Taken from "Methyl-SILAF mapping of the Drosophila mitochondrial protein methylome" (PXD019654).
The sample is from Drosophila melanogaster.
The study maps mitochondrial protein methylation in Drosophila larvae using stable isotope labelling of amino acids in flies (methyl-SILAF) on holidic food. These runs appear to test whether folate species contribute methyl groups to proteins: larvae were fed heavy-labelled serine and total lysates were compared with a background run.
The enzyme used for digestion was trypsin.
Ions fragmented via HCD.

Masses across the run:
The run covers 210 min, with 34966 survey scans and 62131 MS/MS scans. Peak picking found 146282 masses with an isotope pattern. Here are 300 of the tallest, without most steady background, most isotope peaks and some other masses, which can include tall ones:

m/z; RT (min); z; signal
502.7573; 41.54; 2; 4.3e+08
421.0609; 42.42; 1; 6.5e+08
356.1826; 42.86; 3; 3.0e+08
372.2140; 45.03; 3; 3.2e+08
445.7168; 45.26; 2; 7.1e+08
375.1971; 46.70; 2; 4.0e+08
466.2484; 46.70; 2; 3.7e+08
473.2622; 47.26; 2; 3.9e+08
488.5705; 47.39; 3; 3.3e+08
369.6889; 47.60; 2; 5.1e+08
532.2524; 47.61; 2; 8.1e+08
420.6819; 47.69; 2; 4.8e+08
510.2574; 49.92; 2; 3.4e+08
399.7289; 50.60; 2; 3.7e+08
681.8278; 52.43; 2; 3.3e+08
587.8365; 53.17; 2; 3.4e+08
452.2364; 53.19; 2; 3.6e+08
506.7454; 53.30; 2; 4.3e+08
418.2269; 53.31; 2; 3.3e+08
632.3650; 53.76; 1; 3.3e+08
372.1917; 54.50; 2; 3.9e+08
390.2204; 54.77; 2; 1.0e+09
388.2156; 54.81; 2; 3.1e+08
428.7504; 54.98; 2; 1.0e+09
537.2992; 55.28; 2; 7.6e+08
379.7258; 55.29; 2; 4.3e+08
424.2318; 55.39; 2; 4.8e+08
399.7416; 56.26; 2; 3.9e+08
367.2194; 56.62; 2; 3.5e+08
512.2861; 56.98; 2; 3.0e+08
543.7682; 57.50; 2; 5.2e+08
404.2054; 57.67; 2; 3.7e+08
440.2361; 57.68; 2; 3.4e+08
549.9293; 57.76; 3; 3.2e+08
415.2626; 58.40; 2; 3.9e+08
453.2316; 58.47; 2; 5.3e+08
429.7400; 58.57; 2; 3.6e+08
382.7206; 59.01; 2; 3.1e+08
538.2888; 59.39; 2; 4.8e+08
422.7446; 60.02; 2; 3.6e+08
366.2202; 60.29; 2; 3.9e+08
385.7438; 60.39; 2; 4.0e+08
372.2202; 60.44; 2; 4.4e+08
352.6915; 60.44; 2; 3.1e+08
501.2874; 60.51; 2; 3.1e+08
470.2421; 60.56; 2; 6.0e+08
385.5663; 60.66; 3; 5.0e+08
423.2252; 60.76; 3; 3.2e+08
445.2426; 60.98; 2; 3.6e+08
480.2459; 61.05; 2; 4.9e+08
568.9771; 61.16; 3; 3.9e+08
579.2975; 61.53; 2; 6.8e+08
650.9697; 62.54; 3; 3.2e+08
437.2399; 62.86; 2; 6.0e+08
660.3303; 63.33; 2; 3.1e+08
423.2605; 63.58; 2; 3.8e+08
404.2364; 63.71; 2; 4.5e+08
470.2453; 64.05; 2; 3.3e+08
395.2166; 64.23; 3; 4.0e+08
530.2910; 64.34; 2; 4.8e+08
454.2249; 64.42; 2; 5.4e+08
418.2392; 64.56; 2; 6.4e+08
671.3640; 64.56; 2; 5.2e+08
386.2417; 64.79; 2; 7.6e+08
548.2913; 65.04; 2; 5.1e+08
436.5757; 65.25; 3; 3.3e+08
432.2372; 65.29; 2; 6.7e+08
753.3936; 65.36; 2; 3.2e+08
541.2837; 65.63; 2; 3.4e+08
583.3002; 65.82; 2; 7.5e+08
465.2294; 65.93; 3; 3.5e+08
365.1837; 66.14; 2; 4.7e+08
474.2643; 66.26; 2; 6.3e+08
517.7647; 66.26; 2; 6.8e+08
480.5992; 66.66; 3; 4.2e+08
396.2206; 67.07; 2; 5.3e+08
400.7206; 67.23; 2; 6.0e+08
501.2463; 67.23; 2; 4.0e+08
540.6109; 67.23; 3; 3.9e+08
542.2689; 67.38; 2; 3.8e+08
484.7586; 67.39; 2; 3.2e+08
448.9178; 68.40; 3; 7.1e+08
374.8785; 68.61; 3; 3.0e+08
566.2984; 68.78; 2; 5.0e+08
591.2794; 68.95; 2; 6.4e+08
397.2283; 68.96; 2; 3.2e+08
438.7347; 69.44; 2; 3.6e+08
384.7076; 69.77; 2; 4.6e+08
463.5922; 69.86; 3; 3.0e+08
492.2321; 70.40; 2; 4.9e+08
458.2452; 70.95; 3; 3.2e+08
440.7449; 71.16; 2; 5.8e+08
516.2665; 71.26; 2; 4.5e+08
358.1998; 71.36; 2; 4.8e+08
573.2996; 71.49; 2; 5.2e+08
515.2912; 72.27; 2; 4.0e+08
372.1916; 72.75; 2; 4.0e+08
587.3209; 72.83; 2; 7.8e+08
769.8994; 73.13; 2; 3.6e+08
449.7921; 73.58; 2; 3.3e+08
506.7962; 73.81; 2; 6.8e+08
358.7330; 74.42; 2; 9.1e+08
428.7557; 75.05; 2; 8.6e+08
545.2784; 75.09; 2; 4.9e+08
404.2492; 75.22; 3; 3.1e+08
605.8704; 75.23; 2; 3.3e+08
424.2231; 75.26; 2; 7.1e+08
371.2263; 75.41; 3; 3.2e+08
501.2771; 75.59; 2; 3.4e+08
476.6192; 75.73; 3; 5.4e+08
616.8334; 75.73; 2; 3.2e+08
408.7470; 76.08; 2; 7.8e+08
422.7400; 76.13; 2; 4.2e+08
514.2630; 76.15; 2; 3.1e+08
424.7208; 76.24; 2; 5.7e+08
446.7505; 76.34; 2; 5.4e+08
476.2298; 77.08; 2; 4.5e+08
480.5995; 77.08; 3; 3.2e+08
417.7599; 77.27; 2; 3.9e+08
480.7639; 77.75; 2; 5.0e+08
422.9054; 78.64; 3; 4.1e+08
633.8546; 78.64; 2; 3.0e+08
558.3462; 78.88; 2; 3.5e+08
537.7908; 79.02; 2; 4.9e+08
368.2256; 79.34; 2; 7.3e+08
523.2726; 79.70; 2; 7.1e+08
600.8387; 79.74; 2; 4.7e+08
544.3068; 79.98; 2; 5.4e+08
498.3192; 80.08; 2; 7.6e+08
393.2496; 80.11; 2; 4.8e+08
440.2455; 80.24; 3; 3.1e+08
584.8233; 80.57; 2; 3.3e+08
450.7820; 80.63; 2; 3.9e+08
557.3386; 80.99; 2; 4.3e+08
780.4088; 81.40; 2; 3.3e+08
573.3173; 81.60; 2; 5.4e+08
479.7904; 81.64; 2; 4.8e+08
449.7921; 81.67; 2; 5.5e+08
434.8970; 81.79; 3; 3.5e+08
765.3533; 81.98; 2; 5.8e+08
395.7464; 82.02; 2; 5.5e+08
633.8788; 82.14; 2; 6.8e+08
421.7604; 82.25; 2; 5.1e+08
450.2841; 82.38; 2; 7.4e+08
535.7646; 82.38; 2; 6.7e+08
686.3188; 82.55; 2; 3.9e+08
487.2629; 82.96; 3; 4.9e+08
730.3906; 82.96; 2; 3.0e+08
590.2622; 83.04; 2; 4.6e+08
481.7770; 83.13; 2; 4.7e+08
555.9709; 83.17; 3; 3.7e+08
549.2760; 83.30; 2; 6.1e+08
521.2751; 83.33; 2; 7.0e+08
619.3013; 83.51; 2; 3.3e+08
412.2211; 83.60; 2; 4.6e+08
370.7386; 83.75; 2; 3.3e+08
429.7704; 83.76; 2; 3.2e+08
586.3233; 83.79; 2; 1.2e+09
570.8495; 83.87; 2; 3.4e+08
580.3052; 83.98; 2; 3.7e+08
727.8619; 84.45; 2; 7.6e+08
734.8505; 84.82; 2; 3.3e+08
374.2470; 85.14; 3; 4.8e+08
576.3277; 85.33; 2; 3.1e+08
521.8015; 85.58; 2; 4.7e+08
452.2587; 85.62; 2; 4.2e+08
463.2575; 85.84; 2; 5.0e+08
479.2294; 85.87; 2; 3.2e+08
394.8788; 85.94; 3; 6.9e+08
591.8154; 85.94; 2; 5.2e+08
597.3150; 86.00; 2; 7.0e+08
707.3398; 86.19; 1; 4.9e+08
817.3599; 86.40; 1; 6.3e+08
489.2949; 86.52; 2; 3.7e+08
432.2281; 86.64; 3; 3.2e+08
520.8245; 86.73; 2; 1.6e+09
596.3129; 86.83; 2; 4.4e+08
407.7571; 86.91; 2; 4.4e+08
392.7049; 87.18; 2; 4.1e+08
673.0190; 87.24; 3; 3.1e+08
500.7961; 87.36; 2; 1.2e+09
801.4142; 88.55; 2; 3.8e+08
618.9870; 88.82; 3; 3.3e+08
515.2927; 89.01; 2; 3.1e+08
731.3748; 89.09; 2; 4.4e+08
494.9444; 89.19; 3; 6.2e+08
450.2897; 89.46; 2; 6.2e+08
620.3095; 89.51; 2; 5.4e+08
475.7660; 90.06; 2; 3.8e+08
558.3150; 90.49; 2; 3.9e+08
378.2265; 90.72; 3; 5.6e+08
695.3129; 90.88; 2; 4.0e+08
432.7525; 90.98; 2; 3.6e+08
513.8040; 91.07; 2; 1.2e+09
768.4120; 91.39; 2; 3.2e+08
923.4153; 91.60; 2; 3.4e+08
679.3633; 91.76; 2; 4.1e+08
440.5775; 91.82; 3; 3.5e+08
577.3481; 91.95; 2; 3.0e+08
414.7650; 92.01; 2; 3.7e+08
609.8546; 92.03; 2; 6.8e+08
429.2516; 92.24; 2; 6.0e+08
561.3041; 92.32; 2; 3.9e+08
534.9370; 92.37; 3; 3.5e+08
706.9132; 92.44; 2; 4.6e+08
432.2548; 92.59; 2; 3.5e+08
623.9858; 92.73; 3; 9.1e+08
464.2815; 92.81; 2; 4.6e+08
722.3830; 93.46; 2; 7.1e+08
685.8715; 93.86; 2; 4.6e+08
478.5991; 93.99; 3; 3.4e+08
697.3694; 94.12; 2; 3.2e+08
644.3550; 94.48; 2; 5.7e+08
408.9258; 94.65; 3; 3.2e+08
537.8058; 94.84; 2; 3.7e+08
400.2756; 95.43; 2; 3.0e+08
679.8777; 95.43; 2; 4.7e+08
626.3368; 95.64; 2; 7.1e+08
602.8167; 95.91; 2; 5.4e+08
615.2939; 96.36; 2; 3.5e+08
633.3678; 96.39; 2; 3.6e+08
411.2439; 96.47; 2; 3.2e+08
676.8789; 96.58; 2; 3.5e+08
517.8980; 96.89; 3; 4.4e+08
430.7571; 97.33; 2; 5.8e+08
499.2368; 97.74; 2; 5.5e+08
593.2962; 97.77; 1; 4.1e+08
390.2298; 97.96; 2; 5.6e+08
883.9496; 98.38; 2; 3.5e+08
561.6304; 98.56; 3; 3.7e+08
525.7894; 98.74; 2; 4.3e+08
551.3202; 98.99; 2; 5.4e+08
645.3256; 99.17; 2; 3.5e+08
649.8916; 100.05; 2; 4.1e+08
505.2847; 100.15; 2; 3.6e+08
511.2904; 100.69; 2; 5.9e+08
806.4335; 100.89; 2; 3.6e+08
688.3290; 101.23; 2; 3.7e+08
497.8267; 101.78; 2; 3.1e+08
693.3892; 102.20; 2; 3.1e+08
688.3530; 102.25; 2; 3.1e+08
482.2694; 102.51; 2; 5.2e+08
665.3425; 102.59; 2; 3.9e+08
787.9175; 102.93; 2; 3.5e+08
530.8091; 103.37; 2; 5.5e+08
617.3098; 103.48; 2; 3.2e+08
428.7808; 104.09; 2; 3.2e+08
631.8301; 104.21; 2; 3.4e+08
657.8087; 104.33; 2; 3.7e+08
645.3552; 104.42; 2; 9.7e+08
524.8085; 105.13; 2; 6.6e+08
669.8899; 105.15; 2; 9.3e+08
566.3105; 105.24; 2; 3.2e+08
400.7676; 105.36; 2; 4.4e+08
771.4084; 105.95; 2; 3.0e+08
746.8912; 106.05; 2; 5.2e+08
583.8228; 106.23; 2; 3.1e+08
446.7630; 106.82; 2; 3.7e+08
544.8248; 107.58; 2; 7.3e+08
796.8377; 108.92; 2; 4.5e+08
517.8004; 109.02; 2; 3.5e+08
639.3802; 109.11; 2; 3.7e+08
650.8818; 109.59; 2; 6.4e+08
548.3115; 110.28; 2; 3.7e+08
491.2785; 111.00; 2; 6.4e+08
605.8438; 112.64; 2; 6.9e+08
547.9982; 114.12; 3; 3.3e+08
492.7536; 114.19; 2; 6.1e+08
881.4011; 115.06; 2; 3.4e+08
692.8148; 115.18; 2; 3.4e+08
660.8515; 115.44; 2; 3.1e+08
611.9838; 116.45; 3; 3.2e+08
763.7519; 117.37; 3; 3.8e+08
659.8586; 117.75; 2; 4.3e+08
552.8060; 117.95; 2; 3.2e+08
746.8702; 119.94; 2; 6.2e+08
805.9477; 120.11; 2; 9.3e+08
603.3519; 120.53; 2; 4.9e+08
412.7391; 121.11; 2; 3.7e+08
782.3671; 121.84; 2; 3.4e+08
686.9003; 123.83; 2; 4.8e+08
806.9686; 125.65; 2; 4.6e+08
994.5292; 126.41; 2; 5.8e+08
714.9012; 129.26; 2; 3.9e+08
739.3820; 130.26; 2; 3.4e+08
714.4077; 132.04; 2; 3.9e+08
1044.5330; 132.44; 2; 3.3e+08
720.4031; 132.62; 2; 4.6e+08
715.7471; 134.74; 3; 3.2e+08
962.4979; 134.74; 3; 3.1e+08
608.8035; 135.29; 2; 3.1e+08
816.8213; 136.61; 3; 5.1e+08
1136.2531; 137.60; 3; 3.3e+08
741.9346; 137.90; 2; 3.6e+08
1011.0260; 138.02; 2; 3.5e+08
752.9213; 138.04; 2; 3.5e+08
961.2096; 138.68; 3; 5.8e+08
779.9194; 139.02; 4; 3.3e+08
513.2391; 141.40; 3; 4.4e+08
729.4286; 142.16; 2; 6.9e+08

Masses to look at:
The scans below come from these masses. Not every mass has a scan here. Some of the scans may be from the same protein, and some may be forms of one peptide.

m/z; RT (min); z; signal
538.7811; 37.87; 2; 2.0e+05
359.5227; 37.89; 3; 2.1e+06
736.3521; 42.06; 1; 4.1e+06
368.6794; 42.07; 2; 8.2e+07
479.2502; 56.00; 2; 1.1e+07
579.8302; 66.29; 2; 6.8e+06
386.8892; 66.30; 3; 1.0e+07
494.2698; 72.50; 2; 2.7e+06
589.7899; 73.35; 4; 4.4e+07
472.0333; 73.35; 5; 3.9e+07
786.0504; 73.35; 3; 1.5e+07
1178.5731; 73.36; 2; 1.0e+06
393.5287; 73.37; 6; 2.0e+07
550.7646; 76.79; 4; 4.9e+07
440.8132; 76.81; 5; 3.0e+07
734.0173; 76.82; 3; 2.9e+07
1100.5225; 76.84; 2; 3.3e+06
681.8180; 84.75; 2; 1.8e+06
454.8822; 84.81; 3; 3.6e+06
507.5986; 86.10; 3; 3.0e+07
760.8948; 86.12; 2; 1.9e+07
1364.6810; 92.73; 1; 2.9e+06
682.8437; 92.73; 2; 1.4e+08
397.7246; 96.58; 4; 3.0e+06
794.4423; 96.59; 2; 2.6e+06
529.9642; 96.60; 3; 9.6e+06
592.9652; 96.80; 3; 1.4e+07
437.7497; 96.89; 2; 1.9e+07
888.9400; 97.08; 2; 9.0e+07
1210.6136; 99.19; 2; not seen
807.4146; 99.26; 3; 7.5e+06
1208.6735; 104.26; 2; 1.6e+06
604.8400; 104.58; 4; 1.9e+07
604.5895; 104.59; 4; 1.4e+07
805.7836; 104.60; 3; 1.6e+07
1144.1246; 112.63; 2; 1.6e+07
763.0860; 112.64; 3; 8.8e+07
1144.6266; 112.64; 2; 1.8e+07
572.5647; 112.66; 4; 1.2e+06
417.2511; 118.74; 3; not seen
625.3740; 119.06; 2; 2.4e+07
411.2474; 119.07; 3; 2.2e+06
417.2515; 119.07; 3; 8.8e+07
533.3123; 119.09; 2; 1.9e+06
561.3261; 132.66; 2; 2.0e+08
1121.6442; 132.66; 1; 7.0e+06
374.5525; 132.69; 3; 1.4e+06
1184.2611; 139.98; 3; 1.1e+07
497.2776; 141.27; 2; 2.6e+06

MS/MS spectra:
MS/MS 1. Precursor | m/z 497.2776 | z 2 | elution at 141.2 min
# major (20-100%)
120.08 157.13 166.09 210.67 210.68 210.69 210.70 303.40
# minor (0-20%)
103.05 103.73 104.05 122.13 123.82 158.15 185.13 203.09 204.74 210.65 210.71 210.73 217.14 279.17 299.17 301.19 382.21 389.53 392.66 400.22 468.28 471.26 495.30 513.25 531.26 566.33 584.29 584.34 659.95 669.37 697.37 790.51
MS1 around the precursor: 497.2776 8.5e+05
Suggested sequence: ALTGGIAMLF
Posterior probability: 99%
Runners-up: none
Fragment matches: 104.05 (imm M), 120.08 (imm F), 157.13 (a2), 166.09 (y1), 185.13 (b2), 203.09 (internal AM), 279.17 (y2), 299.17 (internal GGIA), 382.21 (b5-H2O), 400.22 (b5), 495.30 (b6-H2O), 566.33 (b7-H2O), 584.34 (b7), 697.37 (b8-H2O)

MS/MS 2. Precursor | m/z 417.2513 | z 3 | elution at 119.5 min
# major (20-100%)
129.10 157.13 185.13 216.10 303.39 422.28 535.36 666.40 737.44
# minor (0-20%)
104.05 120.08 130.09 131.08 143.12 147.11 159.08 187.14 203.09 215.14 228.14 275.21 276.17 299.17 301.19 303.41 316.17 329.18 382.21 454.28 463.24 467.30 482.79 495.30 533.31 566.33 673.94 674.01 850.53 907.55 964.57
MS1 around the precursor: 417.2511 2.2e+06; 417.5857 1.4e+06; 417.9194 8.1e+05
Against scan 1, the neutral mass is about 256.19 Da heavier. The peaks in common include scan 1's b2. Shifted by that mass: scan 1's y1 to 422.28 (y3 here), y2 to 535.36 (y4 here).
Suggested sequence: ALTGGIAMLFKK
Posterior probability: 99%
Runners-up: none
Fragment matches: 104.05 (imm M), 120.08 (imm F), 129.10 (y1-H2O), 130.09 (y1-NH3), 131.08 (internal TG-CO), 147.11 (y1), 157.13 (a2), 159.08 (internal TG), 185.13 (b2), 187.14 (internal LT-CO), 203.09 (internal AM), 215.14 (internal LT), 216.10 (internal TGG), 228.14 (internal GGI), 275.21 (y2), 276.17 (internal FK), 299.17 (internal GGIA), 316.17 (internal IAM), 329.18 (internal LTGG), 382.21 (b5-H2O), 422.28 (y3), 454.28 (y8^2), 463.24 (internal AMLF), 482.79 (y9^2), 495.30 (b6-H2O), 533.31 (y10^2), 535.36 (y4), 566.33 (b7-H2O), 666.40 (y5), 737.44 (y6), 850.53 (y7), 907.55 (y8), 964.57 (y9)

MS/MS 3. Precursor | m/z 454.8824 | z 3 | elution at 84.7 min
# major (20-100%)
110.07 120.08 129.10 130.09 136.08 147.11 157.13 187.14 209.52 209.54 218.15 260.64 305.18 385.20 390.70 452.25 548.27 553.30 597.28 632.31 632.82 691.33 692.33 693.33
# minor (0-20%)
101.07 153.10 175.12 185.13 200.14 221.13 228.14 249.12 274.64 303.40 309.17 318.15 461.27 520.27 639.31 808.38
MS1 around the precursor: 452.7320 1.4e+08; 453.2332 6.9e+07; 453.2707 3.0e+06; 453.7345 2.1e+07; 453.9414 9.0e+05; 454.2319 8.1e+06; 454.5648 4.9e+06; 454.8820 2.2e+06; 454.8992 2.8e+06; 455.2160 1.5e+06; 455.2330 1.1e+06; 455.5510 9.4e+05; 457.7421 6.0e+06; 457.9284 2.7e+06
Suggested sequence: ALLNNSHYYHM
Posterior probability: 20%
Runners-up: HKMEGSSESDKK (confidence 15%); none of these (confidence 65%)
The evidence is split between these peptides.
Fragment matches, taking the likeliest candidate: 110.07 (imm H), 136.08 (imm Y), 157.13 (a2), 185.13 (b2)

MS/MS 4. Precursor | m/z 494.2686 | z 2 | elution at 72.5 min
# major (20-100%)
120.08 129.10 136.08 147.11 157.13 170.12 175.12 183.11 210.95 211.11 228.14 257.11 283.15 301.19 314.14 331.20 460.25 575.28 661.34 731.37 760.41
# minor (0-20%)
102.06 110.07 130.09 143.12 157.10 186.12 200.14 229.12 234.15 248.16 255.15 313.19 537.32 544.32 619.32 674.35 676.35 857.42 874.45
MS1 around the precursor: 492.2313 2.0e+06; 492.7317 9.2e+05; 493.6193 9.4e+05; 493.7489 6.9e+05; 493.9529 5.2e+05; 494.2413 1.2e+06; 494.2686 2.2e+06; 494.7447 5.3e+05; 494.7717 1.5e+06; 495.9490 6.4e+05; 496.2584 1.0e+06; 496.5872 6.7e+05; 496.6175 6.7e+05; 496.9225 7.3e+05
Suggested sequence: LNVGC[Carbamidomethyl]IPSK
Posterior probability: 99%
Runners-up: none
Fragment matches: 129.10 (y1-H2O), 130.09 (y1-NH3), 147.11 (y1), 200.14 (a2), 211.11 (b2-NH3), 228.14 (b2), 234.15 (y2), 313.19 (y3-H2O), 331.20 (y3), 661.34 (y6), 760.41 (y7), 857.42 (y8-NH3), 874.45 (y8)

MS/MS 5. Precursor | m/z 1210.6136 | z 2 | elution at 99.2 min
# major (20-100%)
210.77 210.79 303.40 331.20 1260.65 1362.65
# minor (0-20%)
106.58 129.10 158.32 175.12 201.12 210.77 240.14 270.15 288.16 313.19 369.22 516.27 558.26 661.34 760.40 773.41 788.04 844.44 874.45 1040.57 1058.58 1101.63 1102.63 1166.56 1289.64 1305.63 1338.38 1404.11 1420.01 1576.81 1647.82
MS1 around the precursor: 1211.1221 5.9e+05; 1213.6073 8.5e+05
Compared with scan 4, this peptide measures about 1432.69 Da heavier. The peaks in common include that scan's y3, y6, y7 and y8.
Suggested sequence: TVSVEKEATLGGTC[Carbamidomethyl]LNVGC[Carbamidomethyl]IPSK
Posterior probability: 99%
Runners-up: none
Fragment matches: 129.10 (y1-H2O), 201.12 (b2), 270.15 (b3-H2O), 288.16 (b3), 313.19 (y3-H2O), 331.20 (y3), 369.22 (b4-H2O), 516.27 (b5), 661.34 (y6), 760.40 (y7), 773.41 (b7), 844.44 (b8), 874.45 (y8), 1040.57 (b10-H2O), 1058.58 (b10), 1305.63 (y12), 1362.65 (y13), 1647.82 (y16)

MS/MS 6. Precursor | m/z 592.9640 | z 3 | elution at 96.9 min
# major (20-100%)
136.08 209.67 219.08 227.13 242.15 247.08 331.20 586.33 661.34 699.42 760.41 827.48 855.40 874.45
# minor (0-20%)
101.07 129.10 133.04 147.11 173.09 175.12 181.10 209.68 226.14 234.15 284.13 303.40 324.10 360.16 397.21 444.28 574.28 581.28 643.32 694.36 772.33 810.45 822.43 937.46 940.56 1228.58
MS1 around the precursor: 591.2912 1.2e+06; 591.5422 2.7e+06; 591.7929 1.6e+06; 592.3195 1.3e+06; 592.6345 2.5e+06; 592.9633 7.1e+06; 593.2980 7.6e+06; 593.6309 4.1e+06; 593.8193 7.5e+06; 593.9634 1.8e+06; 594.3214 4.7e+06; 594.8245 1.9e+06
Against scan 5, this peptide measures about 643.34 Da lighter. The peaks in common include that scan's y3, y6, y7 and y8.
Suggested sequence: EATLGGTC[Carbamidomethyl]LNVGC[Carbamidomethyl]IPSK
Posterior probability: 99%
Runners-up: none
Fragment matches: 129.10 (y1-H2O), 133.04 (imm C(cam)), 147.11 (y1), 173.09 (a2), 234.15 (y2), 284.13 (b3-H2O), 331.20 (y3), 397.21 (b4-H2O), 444.28 (y4), 643.32 (y6-H2O), 661.34 (y6), 760.41 (y7), 772.33 (b8-H2O), 874.45 (y8)

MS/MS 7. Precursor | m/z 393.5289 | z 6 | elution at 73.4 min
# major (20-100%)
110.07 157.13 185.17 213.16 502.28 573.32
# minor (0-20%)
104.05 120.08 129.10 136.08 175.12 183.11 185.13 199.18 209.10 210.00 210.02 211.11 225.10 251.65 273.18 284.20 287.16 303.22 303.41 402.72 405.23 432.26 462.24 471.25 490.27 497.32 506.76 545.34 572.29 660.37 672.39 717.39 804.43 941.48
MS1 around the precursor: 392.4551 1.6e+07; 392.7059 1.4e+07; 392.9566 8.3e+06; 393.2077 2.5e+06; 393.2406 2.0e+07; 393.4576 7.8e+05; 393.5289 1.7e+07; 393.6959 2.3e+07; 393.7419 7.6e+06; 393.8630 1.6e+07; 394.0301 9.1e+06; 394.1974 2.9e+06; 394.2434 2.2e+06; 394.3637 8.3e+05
Suggested sequence: ALLNNSHYYHMAHSGDLEKR
Posterior probability: 99%
Runners-up: none
Fragment matches: 104.05 (imm M), 110.07 (imm H), 136.08 (imm Y), 157.13 (a2), 175.12 (y1), 185.13 (b2), 273.18 (y4^2), 303.22 (y2), 402.72 (y7^2), 432.26 (y3), 462.24 (y8-H2O^2), 471.25 (y8^2), 506.76 (y9^2), 545.34 (y4), 572.29 (y10^2), 660.37 (y5), 717.39 (y6), 804.43 (y7), 941.48 (y8)
Looks chimeric with: LVAPMVR, 2+, precursor 393.24. Ions: 213.16 (b2), 284.20 (b3), 405.23 (y3), 502.28 (y4), 573.32 (y5), 672.39 (y6)

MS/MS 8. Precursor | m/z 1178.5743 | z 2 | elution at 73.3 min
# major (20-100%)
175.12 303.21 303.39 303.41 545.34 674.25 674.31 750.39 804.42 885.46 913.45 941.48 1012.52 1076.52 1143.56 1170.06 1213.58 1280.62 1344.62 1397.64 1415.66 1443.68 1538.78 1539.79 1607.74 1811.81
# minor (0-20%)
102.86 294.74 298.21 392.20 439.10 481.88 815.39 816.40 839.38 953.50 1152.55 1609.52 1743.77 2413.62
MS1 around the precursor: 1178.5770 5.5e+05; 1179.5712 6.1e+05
Same neutral mass as scan 7, at another charge and at about the same time. Shared peaks include that scan's y1, y2, y4, y7 and y8.
Suggested sequence: ALLNNSHYYHMAHSGDLEKR
Posterior probability: 99%
Runners-up: none
Fragment matches: 175.12 (y1), 298.21 (b3), 303.21 (y2), 545.34 (y4), 750.39 (b7), 804.42 (y7), 885.46 (a8), 913.45 (b8), 941.48 (y8), 1012.52 (y9), 1076.52 (b9), 1143.56 (y10), 1170.06 (parent-NH3^2), 1213.58 (b10), 1280.62 (y11), 1344.62 (b11), 1397.64 (b12-H2O), 1415.66 (b12), 1443.68 (y12), 1811.81 (b16)

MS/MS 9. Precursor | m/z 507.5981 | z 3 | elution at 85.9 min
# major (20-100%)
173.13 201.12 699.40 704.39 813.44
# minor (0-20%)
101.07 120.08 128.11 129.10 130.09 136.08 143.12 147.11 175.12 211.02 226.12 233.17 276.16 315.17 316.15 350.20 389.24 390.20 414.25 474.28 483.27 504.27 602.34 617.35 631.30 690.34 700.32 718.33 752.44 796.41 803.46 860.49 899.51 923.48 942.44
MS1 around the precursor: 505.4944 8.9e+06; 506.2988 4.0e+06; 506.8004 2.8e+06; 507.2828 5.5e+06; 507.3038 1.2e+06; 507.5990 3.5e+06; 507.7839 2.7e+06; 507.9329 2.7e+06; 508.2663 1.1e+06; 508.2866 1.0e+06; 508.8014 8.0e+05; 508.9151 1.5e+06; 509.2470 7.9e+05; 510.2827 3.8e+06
Suggested sequence: RGISC[Carbamidomethyl]GSVSLDLEK
Posterior probability: 99%
Runners-up: none
Fragment matches: 129.10 (y1-H2O), 130.09 (y1-NH3), 147.11 (y1), 276.16 (y2), 316.15 (b6^2), 389.24 (y3), 414.25 (b4), 504.27 (y4), 617.35 (y5), 631.30 (b6), 690.34 (a7), 700.32 (b7-H2O), 704.39 (y6), 718.33 (b7), 803.46 (y7)
Looks chimeric with: TVNPQWLR, 2+, precursor 507.28. Ions: 175.12 (y1), 201.12 (b2), 315.17 (b3), 474.28 (y3), 602.34 (y4), 699.40 (y5), 813.44 (y6)

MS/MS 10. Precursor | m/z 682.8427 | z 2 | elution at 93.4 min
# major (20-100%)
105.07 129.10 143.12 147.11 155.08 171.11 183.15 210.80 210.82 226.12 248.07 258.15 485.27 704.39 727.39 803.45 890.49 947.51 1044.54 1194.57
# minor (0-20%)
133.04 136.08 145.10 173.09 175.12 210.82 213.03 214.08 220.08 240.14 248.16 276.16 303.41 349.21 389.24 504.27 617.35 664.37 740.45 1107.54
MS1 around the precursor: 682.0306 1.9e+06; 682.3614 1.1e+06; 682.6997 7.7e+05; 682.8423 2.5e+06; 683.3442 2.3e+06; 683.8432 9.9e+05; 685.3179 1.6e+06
Relative to scan 9, this peptide measures about 156.10 Da lighter. Recurring here: that scan's y1, y2, y3, y4, y5, y6 and y7. Shifted by that mass: scan 9's b4 to 258.15 (b3 here).
Suggested sequence: GISC[Carbamidomethyl]GSVSLDLEK
Posterior probability: 99%
Runners-up: none
Fragment matches: 129.10 (y1-H2O), 133.04 (imm C(cam)), 143.12 (a2), 147.11 (y1), 171.11 (b2), 220.08 (internal SC[Carbamidomethyl]-CO), 240.14 (b3-H2O), 248.07 (internal SC[Carbamidomethyl]), 258.15 (b3), 276.16 (y2), 389.24 (y3), 504.27 (y4), 617.35 (y5), 704.39 (y6), 803.45 (y7), 890.49 (y8), 947.51 (y9), 1107.54 (y10), 1194.57 (y11)

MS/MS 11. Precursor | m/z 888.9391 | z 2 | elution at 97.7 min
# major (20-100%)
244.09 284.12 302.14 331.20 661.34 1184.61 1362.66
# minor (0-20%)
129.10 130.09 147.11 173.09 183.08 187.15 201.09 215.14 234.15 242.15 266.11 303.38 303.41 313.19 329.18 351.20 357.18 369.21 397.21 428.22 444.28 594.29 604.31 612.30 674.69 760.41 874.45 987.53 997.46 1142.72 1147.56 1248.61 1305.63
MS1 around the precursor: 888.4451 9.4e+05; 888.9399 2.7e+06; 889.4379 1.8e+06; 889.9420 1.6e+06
The same neutral mass as scan 6, in a different charge state. Recurring here: that scan's y1, y2, y3, y4, y6, y7 and y8.
Suggested sequence: EATLGGTC[Carbamidomethyl]LNVGC[Carbamidomethyl]IPSK
Posterior probability: 99%
Runners-up: none
Fragment matches: 129.10 (y1-H2O), 130.09 (y1-NH3), 147.11 (y1), 173.09 (a2), 183.08 (b2-H2O), 187.15 (internal TL-CO), 201.09 (b2), 215.14 (internal TL), 234.15 (y2), 284.12 (b3-H2O), 302.14 (b3), 313.19 (y3-H2O), 329.18 (internal TLGG), 331.20 (y3), 397.21 (b4-H2O), 444.28 (y4), 604.31 (y5), 612.30 (b7-H2O), 661.34 (y6), 760.41 (y7), 874.45 (y8), 987.53 (y9), 1147.56 (y10), 1248.61 (y11), 1305.63 (y12), 1362.66 (y13)

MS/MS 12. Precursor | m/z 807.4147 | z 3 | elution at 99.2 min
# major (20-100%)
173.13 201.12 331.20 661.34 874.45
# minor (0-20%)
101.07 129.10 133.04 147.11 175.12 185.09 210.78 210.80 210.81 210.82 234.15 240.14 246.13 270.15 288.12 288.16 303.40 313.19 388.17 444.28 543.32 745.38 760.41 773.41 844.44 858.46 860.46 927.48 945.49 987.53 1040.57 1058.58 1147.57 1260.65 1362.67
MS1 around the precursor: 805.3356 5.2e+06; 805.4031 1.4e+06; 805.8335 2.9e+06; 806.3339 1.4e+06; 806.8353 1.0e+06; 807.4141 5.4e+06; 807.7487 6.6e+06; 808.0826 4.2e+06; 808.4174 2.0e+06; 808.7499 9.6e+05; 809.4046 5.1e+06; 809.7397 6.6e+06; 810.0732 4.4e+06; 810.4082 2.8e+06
The same neutral mass as scan 5, in a different charge state and at about the same time. Recurring here: scan 5's b7, b8, b10, y3, y6, y7, y8 and y13.
Suggested sequence: TVSVEKEATLGGTC[Carbamidomethyl]LNVGC[Carbamidomethyl]IPSK
Posterior probability: 99%
Runners-up: none
Fragment matches: 129.10 (y1-H2O), 133.04 (imm C(cam)), 147.11 (y1), 173.13 (a2), 185.09 (internal PS), 201.12 (b2), 234.15 (y2), 270.15 (b3-H2O), 288.16 (b3), 313.19 (y3-H2O), 331.20 (y3), 388.17 (internal C[Carbamidomethyl]LN), 444.28 (y4), 661.34 (y6), 760.41 (y7), 773.41 (b7), 844.44 (b8), 874.45 (y8), 927.48 (b9-H2O), 945.49 (b9), 987.53 (y9), 1040.57 (b10-H2O), 1058.58 (b10), 1147.57 (y10), 1362.67 (y13)

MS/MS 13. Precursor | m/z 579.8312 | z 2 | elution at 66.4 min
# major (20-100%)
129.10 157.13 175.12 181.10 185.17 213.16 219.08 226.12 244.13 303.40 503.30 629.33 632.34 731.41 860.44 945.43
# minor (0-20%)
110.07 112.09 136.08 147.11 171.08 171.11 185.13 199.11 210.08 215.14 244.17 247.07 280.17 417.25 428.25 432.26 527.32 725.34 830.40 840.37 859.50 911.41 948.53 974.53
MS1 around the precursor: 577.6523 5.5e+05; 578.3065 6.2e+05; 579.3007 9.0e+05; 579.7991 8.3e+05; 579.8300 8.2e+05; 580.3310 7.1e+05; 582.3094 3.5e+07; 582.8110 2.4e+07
Suggested sequence: LADKVEASLGR
Posterior probability: 99%
Runners-up: none
Fragment matches: 112.09 (imm R-NH3), 157.13 (a2), 175.12 (y1), 185.13 (b2), 428.25 (b4), 432.26 (y4), 503.30 (y5), 527.32 (b5), 632.34 (y6), 731.41 (y7), 859.50 (y8), 974.53 (y9)
Looks chimeric with: LVDSNPDIER, 2+, precursor 579.30. Ions: 213.16 (b2), 417.25 (y3), 629.33 (y5), 830.40 (y7), 945.43 (y8)

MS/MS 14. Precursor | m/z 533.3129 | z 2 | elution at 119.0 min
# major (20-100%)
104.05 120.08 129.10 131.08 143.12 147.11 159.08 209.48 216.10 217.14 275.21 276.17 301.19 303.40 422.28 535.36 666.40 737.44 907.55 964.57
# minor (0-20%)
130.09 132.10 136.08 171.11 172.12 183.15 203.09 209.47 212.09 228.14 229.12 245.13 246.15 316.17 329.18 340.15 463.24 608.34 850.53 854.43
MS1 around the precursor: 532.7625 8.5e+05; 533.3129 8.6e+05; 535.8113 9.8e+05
Compared with scan 2, the neutral mass is about 184.12 Da lighter. The two peak together, so the shorter may have broken off the longer in the ion source. Recurring here: scan 2's y2, y3, y4, y5, y6, y7, y8 and y9.
Suggested sequence: TGGIAMLFKK
Posterior probability: 99%
Runners-up: none
Fragment matches: 104.05 (imm M), 120.08 (imm F), 129.10 (y1-H2O), 130.09 (y1-NH3), 131.08 (a2), 143.12 (internal GI-CO), 147.11 (y1), 159.08 (b2), 171.11 (internal GI), 203.09 (internal AM), 216.10 (b3), 217.14 (internal ML-CO), 228.14 (internal GGI), 245.13 (internal ML), 275.21 (y2), 276.17 (internal FK), 301.19 (a4), 316.17 (internal IAM), 329.18 (b4), 422.28 (y3), 463.24 (internal AMLF), 535.36 (y4), 666.40 (y5), 737.44 (y6), 850.53 (y7), 907.55 (y8), 964.57 (y9)

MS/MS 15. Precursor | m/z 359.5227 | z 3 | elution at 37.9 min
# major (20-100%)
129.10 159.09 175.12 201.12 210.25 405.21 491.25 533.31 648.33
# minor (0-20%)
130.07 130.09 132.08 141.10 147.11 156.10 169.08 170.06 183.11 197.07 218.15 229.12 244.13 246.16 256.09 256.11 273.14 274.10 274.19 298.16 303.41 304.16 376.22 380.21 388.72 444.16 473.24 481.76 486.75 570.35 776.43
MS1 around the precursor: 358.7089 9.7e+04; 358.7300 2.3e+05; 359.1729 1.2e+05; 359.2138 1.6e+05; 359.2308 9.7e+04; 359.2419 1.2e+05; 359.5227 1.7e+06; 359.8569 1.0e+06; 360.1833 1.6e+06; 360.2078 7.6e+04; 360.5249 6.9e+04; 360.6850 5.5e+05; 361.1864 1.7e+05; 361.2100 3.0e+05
Suggested sequence: NWKDKTER
Posterior probability: 99%
Runners-up: none
Fragment matches: 159.09 (imm W), 175.12 (y1), 273.14 (a2), 304.16 (y2), 380.21 (y6-NH3^2), 388.72 (y6^2), 405.21 (y3), 473.24 (y7-NH3^2), 481.76 (y7^2), 533.31 (y4), 648.33 (y5), 776.43 (y6)

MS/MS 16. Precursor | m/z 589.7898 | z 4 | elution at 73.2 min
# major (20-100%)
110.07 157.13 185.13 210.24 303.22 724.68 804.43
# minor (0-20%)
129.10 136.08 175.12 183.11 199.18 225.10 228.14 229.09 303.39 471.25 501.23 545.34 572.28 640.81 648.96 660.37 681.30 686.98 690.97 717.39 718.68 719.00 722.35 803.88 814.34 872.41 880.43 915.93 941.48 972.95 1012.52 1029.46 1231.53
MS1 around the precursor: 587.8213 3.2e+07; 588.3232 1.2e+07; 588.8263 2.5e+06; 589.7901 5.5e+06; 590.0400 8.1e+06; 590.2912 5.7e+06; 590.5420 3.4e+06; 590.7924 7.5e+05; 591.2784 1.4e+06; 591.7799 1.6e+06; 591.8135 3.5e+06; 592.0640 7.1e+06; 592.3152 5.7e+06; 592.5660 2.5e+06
The same neutral mass as scan 7, at another charge and at about the same time. The peaks in common include that scan's y2, y4, y5, y6, y7, y8, y8^2 and y10^2.
Suggested sequence: ALLNNSHYYHMAHSGDLEKR
Posterior probability: 99%
Runners-up: none
Fragment matches: 110.07 (imm H), 136.08 (imm Y), 157.13 (a2), 175.12 (y1), 185.13 (b2), 225.10 (internal SH), 228.14 (internal LN), 229.09 (internal NN), 303.22 (y2), 471.25 (y8^2), 545.34 (y4), 572.28 (y10^2), 640.81 (y11^2), 648.96 (y16^3), 660.37 (y5), 686.98 (y17^3), 717.39 (y6), 722.35 (y12^2), 724.68 (y18^3), 803.88 (y13^2), 804.43 (y7), 872.41 (y14^2), 915.93 (y15^2), 941.48 (y8), 972.95 (y16^2), 1012.52 (y9)

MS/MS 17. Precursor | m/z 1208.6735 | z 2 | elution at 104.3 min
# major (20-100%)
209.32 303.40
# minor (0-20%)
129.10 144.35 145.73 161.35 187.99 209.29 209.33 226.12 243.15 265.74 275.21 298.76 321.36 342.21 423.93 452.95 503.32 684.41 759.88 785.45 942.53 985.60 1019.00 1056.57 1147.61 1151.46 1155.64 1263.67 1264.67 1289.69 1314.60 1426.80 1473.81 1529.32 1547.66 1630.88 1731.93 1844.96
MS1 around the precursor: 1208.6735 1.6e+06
Suggested sequence: NKVTQLTGFGTIVNPNEVEVKK at M+1
Posterior probability: 99%
Runners-up: none
Fragment matches: 129.10 (y1-H2O), 226.12 (b2-NH3), 243.15 (b2), 275.21 (y2), 342.21 (b3), 503.32 (y4), 684.41 (b6), 785.45 (b7), 942.53 (y8), 1056.57 (y9), 1147.61 (b11), 1155.64 (y10), 1426.80 (y13), 1473.81 (b14), 1630.88 (y15), 1731.93 (y16)

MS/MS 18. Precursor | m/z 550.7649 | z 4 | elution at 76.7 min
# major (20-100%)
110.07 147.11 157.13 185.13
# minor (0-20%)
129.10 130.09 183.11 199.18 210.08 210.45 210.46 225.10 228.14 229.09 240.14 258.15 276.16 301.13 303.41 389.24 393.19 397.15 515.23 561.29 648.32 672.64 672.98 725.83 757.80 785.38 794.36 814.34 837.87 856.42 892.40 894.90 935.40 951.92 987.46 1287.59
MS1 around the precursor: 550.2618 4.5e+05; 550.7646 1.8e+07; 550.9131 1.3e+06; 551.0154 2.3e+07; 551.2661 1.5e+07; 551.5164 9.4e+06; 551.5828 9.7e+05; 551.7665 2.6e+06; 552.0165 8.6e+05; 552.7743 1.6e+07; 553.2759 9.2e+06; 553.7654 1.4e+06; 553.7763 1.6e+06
Compared with scan 7, the neutral mass is about 156.10 Da lighter. Recurring here: that scan's b2. Moved by the same mass: scan 7's y2 to 147.11 (y1 here), y3 to 276.16 (y2 here), y4 to 389.24 (y3 here), y6 to 561.29 (y5 here), y7 to 648.32 (y6 here).
Suggested sequence: ALLNNSHYYHMAHSGDLEK
Posterior probability: 99%
Runners-up: none
Fragment matches: 110.07 (imm H), 129.10 (y1-H2O), 130.09 (y1-NH3), 147.11 (y1), 157.13 (a2), 185.13 (b2), 225.10 (internal SH), 228.14 (internal LN), 229.09 (internal NN), 258.15 (y2-H2O), 276.16 (y2), 301.13 (internal HY), 389.24 (y3), 393.19 (y7^2), 397.15 (internal HSGD), 561.29 (y5), 648.32 (y6), 672.64 (y17^3), 672.98 (y17^3 M+1), 725.83 (y12^2), 785.38 (y7), 794.36 (y13^2), 837.87 (y14^2), 856.42 (y8), 894.90 (y15^2), 951.92 (y16^2), 987.46 (y9), 1287.59 (y11)

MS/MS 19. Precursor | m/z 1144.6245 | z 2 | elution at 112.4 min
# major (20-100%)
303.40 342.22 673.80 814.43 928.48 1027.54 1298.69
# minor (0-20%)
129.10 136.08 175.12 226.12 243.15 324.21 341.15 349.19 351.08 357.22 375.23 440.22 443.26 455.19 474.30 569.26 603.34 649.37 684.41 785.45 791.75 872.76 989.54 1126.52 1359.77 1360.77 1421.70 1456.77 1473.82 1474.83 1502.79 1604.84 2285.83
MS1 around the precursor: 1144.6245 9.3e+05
Suggested sequence: NKVTQLTGFGTIVNPNEVEVK at M+1
Posterior probability: 99%
Runners-up: none
Fragment matches: 129.10 (y1-H2O), 226.12 (b2-NH3), 243.15 (b2), 324.21 (b3-H2O), 341.15 (internal PNE), 342.22 (b3), 357.22 (y3-H2O), 375.23 (y3), 440.22 (internal PNEV), 443.26 (b4), 455.19 (internal NPNE), 474.30 (y4), 569.26 (internal PNEVE), 603.34 (y5), 684.41 (b6), 785.45 (b7), 814.43 (y7), 928.48 (y8), 989.54 (b9), 1027.54 (y9), 1298.69 (y12), 1359.77 (b13), 1360.77 (b13 M+1), 1456.77 (b14-NH3), 1473.82 (b14), 1474.83 (b14 M+1), 1502.79 (y14)

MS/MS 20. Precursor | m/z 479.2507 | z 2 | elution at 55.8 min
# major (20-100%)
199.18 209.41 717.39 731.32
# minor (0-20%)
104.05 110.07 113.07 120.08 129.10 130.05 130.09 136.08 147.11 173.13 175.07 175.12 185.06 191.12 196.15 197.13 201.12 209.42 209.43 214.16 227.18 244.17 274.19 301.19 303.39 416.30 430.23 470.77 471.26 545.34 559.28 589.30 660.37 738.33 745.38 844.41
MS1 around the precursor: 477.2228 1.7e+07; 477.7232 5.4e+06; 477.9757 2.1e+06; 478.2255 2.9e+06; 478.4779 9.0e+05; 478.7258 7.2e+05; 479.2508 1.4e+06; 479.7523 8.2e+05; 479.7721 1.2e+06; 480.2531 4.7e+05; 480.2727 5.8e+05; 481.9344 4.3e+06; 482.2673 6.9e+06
Suggested sequence: LIGDEEGPK
Posterior probability: 99%
Runners-up: none
Fragment matches: 129.10 (y1-H2O), 130.09 (y1-NH3), 147.11 (y1), 199.18 (a2), 227.18 (b2), 244.17 (y2), 301.19 (y3), 430.23 (y4), 559.28 (y5), 731.32 (y7), 844.41 (y8)

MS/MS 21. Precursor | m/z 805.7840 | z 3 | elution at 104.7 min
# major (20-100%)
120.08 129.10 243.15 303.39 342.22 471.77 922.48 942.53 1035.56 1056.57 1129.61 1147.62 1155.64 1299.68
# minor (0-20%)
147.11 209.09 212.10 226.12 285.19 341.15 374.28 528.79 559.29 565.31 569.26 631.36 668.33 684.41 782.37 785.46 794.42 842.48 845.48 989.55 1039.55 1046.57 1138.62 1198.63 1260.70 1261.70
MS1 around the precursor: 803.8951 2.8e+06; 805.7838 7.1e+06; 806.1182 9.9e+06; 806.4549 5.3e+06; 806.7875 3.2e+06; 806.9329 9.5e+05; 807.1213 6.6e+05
Suggested sequence: NKVTQLTGFGTIVNPNEVEVKK
Posterior probability: 99%
Runners-up: none
Fragment matches: 120.08 (imm F), 129.10 (y1-H2O), 147.11 (y1), 212.10 (internal NP), 226.12 (b2-NH3), 243.15 (b2), 341.15 (internal PNE), 342.22 (b3), 374.28 (y3), 471.77 (y8^2), 528.79 (y9^2), 565.31 (b11-H2O^2), 569.26 (internal PNEVE), 668.33 (internal PNEVEV), 684.41 (b6), 785.46 (b7), 842.48 (b8), 845.48 (y7), 942.53 (y8), 989.55 (b9), 1039.55 (y9-NH3), 1046.57 (b10), 1056.57 (y9), 1129.61 (b11-H2O), 1138.62 (y10-NH3), 1147.62 (b11), 1155.64 (y10), 1260.70 (b12), 1261.70 (b12 M+1)
Looks chimeric with: AAGITYIQYSNIAAR, 2+, precursor 806.43. Ions: 631.36 (y6), 794.42 (y7), 922.48 (y8), 1035.56 (y9), 1198.63 (y10), 1299.68 (y11)

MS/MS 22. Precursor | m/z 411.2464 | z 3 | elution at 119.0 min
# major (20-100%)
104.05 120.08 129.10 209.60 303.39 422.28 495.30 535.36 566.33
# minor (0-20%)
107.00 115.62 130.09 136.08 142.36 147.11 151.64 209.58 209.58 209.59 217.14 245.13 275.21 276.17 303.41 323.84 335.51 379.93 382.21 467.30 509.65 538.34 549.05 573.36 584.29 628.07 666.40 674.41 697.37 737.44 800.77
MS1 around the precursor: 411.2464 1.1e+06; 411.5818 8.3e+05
Compared with scan 2, this peptide measures about 18.01 Da lighter. The peaks in common include scan 2's y1, y2, y3, y4, y5 and y6.
Suggested sequence: ALT[Dehydrated]GGIAMLFKK
Posterior probability: 80%
Runners-up: none of these (confidence 20%)
Fragment matches: 104.05 (imm M), 120.08 (imm F), 129.10 (y1-H2O), 130.09 (y1-NH3), 147.11 (y1), 217.14 (internal ML-CO), 245.13 (internal ML), 275.21 (y2), 276.17 (internal FK), 382.21 (b5), 422.28 (y3), 467.30 (a6), 495.30 (b6), 535.36 (y4), 538.34 (a7), 566.33 (b7), 666.40 (y5), 697.37 (b8), 737.44 (y6)

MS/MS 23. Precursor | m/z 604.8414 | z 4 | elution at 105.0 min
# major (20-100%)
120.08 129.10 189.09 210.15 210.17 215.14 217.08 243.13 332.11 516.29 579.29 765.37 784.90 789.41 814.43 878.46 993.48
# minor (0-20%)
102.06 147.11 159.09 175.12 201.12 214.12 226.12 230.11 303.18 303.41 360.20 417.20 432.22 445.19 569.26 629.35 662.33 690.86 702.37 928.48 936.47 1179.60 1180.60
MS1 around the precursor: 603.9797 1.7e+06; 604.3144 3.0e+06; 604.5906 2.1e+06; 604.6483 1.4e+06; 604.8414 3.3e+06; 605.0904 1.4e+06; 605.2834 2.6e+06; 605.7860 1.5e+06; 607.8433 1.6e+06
Suggested sequence: KNKVTQLTGFGTIVNPNEVEVK at M+1
Posterior probability: 60%
Runners-up: none of these (confidence 40%)
Fragment matches: 102.06 (imm E), 120.08 (imm F), 129.10 (y1-H2O), 147.11 (y1), 226.12 (b2-NH3), 629.35 (b12-H2O^2), 814.43 (y7), 928.48 (y8)

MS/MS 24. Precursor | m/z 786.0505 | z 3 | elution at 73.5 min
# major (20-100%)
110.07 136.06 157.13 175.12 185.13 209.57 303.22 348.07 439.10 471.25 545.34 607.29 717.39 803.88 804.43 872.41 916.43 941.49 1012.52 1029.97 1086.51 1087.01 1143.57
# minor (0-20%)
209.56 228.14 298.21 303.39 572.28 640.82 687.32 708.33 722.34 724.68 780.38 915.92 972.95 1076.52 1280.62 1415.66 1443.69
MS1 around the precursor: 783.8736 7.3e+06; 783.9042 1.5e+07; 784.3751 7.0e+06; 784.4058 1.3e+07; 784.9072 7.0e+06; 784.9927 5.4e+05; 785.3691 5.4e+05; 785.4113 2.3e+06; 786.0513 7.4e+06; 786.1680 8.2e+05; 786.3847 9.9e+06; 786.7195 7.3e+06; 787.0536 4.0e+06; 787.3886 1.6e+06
Same neutral mass as scan 7, in a different charge state and at about the same time. The peaks in common include scan 7's y1, y2, y4, y6, y7, y8, y8^2 and y10^2.
Suggested sequence: ALLNNSHYYHMAHSGDLEKR
Posterior probability: 99%
Runners-up: none
Fragment matches: 110.07 (imm H), 157.13 (a2), 175.12 (y1), 185.13 (b2), 228.14 (internal LN), 298.21 (b3), 303.22 (y2), 471.25 (y8^2), 545.34 (y4), 572.28 (y10^2), 607.29 (b10^2), 640.82 (y11^2), 708.33 (b12^2), 717.39 (y6), 722.34 (y12^2), 724.68 (y18^3), 780.38 (parent-NH3^3), 803.88 (y13^2), 804.43 (y7), 872.41 (y14^2), 915.92 (y15^2), 916.43 (y15^2 M+1), 941.49 (y8), 972.95 (y16^2), 1012.52 (y9), 1029.97 (y17^2), 1076.52 (b9), 1086.51 (y18^2), 1087.01 (y18^2 M+1), 1143.57 (y10), 1280.62 (y11), 1415.66 (b12), 1443.69 (y12)

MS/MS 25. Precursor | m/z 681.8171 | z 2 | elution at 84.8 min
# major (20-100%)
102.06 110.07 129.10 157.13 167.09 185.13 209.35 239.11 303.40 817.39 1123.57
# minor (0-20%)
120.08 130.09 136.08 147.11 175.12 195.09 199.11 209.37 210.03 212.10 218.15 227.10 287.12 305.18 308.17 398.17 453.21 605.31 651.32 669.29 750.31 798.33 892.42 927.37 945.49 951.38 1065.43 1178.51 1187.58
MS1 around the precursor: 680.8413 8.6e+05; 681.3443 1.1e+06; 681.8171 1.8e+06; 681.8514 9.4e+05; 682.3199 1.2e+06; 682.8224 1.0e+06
Suggested sequence: ALLNNSHYYHM
Posterior probability: 99%
Runners-up: none
Fragment matches: 110.07 (imm H), 136.08 (imm Y), 157.13 (a2), 185.13 (b2), 287.12 (y2), 750.31 (y5), 951.38 (y7), 1065.43 (y8), 1178.51 (y9)

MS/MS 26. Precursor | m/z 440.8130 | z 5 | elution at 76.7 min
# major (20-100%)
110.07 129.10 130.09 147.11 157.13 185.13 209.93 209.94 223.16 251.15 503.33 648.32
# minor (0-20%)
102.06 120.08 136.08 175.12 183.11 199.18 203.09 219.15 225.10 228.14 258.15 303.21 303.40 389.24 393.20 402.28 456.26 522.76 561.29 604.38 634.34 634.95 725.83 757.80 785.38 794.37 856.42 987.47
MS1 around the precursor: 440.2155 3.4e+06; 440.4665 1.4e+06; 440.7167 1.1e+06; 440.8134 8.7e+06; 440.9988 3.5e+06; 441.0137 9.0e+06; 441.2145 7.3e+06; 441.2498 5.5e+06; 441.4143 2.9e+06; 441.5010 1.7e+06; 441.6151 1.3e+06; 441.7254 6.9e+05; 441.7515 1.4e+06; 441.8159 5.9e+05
Same neutral mass as scan 18, at another charge and at about the same time. The peaks in common include scan 18's y5, y6, y7, y7^2, y8, y9, y12^2 and y13^2.
Suggested sequence: ALLNNSHYYHMAHSGDLEK
Posterior probability: 99%
Runners-up: none
Fragment matches: 102.06 (imm E), 110.07 (imm H), 129.10 (y1-H2O), 130.09 (y1-NH3), 136.08 (imm Y), 147.11 (y1), 157.13 (a2), 185.13 (b2), 203.09 (internal MA), 225.10 (internal SH), 228.14 (internal LN), 258.15 (y2-H2O), 389.24 (y3), 393.20 (y7^2), 561.29 (y5), 634.95 (y16^3), 648.32 (y6), 725.83 (y12^2), 785.38 (y7), 794.37 (y13^2), 856.42 (y8), 987.47 (y9)

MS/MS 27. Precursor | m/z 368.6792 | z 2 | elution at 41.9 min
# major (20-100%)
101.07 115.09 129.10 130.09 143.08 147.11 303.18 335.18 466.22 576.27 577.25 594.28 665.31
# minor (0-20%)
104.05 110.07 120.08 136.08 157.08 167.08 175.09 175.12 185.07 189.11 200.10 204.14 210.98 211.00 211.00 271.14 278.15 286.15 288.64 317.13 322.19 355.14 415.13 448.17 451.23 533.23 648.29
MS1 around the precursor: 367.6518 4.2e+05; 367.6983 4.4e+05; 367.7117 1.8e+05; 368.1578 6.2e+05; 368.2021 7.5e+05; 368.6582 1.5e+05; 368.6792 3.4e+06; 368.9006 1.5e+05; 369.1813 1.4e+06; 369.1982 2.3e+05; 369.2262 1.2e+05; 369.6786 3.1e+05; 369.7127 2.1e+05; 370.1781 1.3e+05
Suggested sequence: AAQMGMK
Posterior probability: 99%
Runners-up: none
Fragment matches: 101.07 (imm Q), 104.05 (imm M), 115.09 (a2), 129.10 (y1-H2O), 130.09 (y1-NH3), 143.08 (b2), 147.11 (y1), 200.10 (internal AQ), 271.14 (b3), 278.15 (y2), 317.13 (internal QMG), 335.18 (y3), 448.17 (internal QMGM), 466.22 (y4), 577.25 (y5-NH3), 594.28 (y5), 648.29 (y6-NH3), 665.31 (y6)

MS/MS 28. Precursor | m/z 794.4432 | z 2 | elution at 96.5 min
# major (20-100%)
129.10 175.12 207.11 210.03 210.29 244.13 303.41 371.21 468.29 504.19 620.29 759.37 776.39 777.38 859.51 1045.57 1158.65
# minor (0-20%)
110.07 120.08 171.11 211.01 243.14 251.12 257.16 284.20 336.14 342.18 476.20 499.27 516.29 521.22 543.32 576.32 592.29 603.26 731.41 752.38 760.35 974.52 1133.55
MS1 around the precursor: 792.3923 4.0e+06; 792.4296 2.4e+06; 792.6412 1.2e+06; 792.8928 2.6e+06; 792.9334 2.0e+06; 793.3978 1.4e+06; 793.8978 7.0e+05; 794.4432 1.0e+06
Compared with scan 13, the neutral mass is about 429.22 Da heavier. Shared peaks include scan 13's y1, y7, y8 and y9.
Suggested sequence: SVDKLADKVEASLGR
Posterior probability: 90%
Runners-up: none
Fragment matches: 175.12 (y1), 543.32 (b5), 731.41 (y7), 859.51 (y8), 974.52 (y9), 1045.57 (y10), 1158.65 (y11)

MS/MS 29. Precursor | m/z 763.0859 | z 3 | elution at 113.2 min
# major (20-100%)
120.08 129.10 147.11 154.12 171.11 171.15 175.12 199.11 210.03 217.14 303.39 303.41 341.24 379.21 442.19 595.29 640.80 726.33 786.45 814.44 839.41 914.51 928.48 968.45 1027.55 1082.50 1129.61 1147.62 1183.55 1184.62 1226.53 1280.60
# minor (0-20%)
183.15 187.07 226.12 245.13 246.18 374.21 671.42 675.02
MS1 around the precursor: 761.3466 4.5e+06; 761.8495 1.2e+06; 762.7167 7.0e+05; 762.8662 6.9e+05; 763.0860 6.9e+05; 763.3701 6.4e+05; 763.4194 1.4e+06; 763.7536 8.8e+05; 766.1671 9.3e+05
Relative to scan 21, the neutral mass is about 128.09 Da lighter. The peaks in common include that scan's b11 and y1. Moved by the same mass: scan 21's y3 to 246.18 (y2 here), y8 to 814.44 (y7 here), y9 to 928.48 (y8 here), y10 to 1027.55 (y9 here).
Suggested sequence: NKVTQLTGFGTIVNPNEVEVK
Posterior probability: 90%
Runners-up: none
Fragment matches: 120.08 (imm F), 129.10 (y1-H2O), 147.11 (y1), 226.12 (b2-NH3), 246.18 (y2), 814.44 (y7), 928.48 (y8), 1027.55 (y9), 1129.61 (b11-H2O), 1147.62 (b11)

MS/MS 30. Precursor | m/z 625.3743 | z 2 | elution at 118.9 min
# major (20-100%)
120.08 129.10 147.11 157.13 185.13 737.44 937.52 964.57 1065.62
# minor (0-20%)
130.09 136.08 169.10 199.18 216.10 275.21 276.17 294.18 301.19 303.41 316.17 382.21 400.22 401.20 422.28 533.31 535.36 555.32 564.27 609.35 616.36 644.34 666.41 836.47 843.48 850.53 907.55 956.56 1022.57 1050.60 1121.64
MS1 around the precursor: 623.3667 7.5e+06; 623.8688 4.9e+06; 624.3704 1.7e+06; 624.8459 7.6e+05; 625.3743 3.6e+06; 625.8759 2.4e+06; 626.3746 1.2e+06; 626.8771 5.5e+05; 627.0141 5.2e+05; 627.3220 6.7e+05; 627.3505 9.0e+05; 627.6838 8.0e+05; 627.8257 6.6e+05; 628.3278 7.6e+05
The same neutral mass as scan 2, in a different charge state. Shared peaks include scan 2's y3, y4, y5, y6, y7, y8, y9 and y10^2.
Suggested sequence: ALTGGIAMLFKK
Posterior probability: 99%
Runners-up: none
Fragment matches: 120.08 (imm F), 129.10 (y1-H2O), 130.09 (y1-NH3), 147.11 (y1), 157.13 (a2), 185.13 (b2), 216.10 (internal TGG), 275.21 (y2), 276.17 (internal FK), 316.17 (internal IAM), 382.21 (b5-H2O), 400.22 (b5), 422.28 (y3), 533.31 (y10^2), 535.36 (y4), 616.36 (parent-H2O^2), 666.41 (y5), 737.44 (y6), 850.53 (y7), 907.55 (y8), 964.57 (y9), 1065.62 (y10)

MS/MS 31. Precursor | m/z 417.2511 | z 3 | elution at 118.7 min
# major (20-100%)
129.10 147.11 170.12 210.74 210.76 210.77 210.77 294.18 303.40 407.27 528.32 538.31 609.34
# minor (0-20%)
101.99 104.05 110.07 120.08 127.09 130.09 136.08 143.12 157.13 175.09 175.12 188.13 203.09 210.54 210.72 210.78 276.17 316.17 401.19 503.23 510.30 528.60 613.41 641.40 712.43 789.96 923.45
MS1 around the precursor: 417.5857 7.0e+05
Suggested sequence: KALTGGIAMLFK
Posterior probability: 99%
Runners-up: none
Fragment matches: 104.05 (imm M), 120.08 (imm F), 129.10 (y1-H2O), 130.09 (y1-NH3), 147.11 (y1), 276.17 (y2-H2O), 294.18 (y2), 316.17 (internal IAM), 407.27 (y3), 510.30 (b6-H2O), 528.32 (b6), 538.31 (y4), 609.34 (y5), 613.41 (a7), 641.40 (b7), 712.43 (b8)

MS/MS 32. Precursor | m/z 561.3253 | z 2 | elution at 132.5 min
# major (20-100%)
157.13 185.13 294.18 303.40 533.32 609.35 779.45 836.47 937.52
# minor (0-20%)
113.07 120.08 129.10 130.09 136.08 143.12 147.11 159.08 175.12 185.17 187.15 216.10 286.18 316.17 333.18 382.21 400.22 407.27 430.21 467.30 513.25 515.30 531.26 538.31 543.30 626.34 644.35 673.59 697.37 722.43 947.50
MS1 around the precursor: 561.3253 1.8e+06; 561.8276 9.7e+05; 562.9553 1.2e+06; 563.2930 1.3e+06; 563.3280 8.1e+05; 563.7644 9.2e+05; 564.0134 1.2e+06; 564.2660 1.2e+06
Compared with scan 1, this peptide measures about 128.10 Da heavier. Recurring here: scan 1's b2 and b5. Moved by the same mass: that scan's y1 to 294.18 (y2 here), y2 to 407.27 (y3 here).
Suggested sequence: ALTGGIAMLFK
Posterior probability: 99%
Runners-up: none
Fragment matches: 120.08 (imm F), 129.10 (y1-H2O), 130.09 (y1-NH3), 147.11 (y1), 157.13 (a2), 159.08 (internal TG), 185.13 (b2), 216.10 (internal TGG), 286.18 (b3), 294.18 (y2), 316.17 (internal IAM), 382.21 (b5-H2O), 400.22 (b5), 407.27 (y3), 538.31 (y4), 609.35 (y5), 697.37 (b8-H2O), 722.43 (y6), 779.45 (y7), 836.47 (y8), 937.52 (y9)

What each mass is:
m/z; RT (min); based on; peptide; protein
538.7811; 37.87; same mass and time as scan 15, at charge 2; NWKDKTER; Fundc1
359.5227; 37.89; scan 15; NWKDKTER; Fundc1
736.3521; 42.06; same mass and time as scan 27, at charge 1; AAQMGMK; Dld
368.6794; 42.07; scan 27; AAQMGMK; Dld
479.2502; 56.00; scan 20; LIGDEEGPK; Fundc1
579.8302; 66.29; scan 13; LADKVEASLGR; Fundc1
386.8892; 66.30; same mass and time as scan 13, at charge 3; LADKVEASLGR; Fundc1
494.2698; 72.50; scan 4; LNVGC[Carbamidomethyl]IPSK; Dld
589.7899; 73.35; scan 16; ALLNNSHYYHMAHSGDLEKR; Dld
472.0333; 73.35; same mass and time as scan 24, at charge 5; ALLNNSHYYHMAHSGDLEKR; Dld
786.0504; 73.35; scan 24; ALLNNSHYYHMAHSGDLEKR; Dld
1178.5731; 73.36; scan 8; ALLNNSHYYHMAHSGDLEKR; Dld
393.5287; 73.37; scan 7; ALLNNSHYYHMAHSGDLEKR; Dld
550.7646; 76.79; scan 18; ALLNNSHYYHMAHSGDLEK; Dld
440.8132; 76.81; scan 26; ALLNNSHYYHMAHSGDLEK; Dld
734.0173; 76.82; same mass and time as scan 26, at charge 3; ALLNNSHYYHMAHSGDLEK; Dld
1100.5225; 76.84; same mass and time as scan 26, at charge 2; ALLNNSHYYHMAHSGDLEK; Dld
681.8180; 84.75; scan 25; ALLNNSHYYHM; Dld
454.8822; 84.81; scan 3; ALLNNSHYYHM (only a guess); Dld, if the peptide is right
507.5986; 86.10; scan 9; RGISC[Carbamidomethyl]GSVSLDLEK; Dld
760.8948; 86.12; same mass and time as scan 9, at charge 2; RGISC[Carbamidomethyl]GSVSLDLEK; Dld
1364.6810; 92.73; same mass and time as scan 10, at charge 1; GISC[Carbamidomethyl]GSVSLDLEK; Dld
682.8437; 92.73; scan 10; GISC[Carbamidomethyl]GSVSLDLEK; Dld
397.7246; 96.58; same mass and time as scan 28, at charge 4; SVDKLADKVEASLGR; Fundc1
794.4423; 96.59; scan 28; SVDKLADKVEASLGR; Fundc1
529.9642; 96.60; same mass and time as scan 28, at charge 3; SVDKLADKVEASLGR; Fundc1
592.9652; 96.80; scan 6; EATLGGTC[Carbamidomethyl]LNVGC[Carbamidomethyl]IPSK; Dld
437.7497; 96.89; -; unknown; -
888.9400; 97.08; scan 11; EATLGGTC[Carbamidomethyl]LNVGC[Carbamidomethyl]IPSK; Dld
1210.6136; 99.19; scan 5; TVSVEKEATLGGTC[Carbamidomethyl]LNVGC[Carbamidomethyl]IPSK; Dld
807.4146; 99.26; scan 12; TVSVEKEATLGGTC[Carbamidomethyl]LNVGC[Carbamidomethyl]IPSK; Dld
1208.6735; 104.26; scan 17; NKVTQLTGFGTIVNPNEVEVKK at M+1; Dld
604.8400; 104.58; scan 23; KNKVTQLTGFGTIVNPNEVEVK at M+1 (uncertain); Dld, if the peptide is right
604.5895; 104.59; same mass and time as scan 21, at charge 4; NKVTQLTGFGTIVNPNEVEVKK; Dld
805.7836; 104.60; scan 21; NKVTQLTGFGTIVNPNEVEVKK; Dld
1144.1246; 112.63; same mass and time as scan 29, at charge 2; NKVTQLTGFGTIVNPNEVEVK; Dld
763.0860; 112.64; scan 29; NKVTQLTGFGTIVNPNEVEVK; Dld
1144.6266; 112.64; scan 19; NKVTQLTGFGTIVNPNEVEVK at M+1; Dld
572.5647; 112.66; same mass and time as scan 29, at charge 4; NKVTQLTGFGTIVNPNEVEVK; Dld
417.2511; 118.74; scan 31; KALTGGIAMLFK; Dld
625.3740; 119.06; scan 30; ALTGGIAMLFKK; Dld
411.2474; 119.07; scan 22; ALT[Dehydrated]GGIAMLFKK (uncertain); Dld, if the peptide is right
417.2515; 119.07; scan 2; ALTGGIAMLFKK; Dld
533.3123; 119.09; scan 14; TGGIAMLFKK; Dld
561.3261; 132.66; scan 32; ALTGGIAMLFK; Dld
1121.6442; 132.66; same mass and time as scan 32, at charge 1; ALTGGIAMLFK; Dld
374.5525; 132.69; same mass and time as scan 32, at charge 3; ALTGGIAMLFK; Dld
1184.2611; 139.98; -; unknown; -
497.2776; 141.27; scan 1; ALTGGIAMLF; Dld

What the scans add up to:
- Scans 1, 2, 4, 5, 6, 7, 8, 9, 10, 11, 12, 14, 16, 17, 18, 19, 21, 24, 25, 26, 27, 29, 30, 31 and 32: 16 peptides of Dihydrolipoyl dehydrogenase (Dld, Q9VVL7). These scans cover residues 56-118 and 128-162 of its 504 residues. Scans 3, 22 and 23 may belong here too.
- Scans 13, 15, 20 and 28: 4 peptides of RE45833p (Fundc1, Q9VL16). These scans cover residues 75-89, 92-99 and 126-134 of its 156 residues.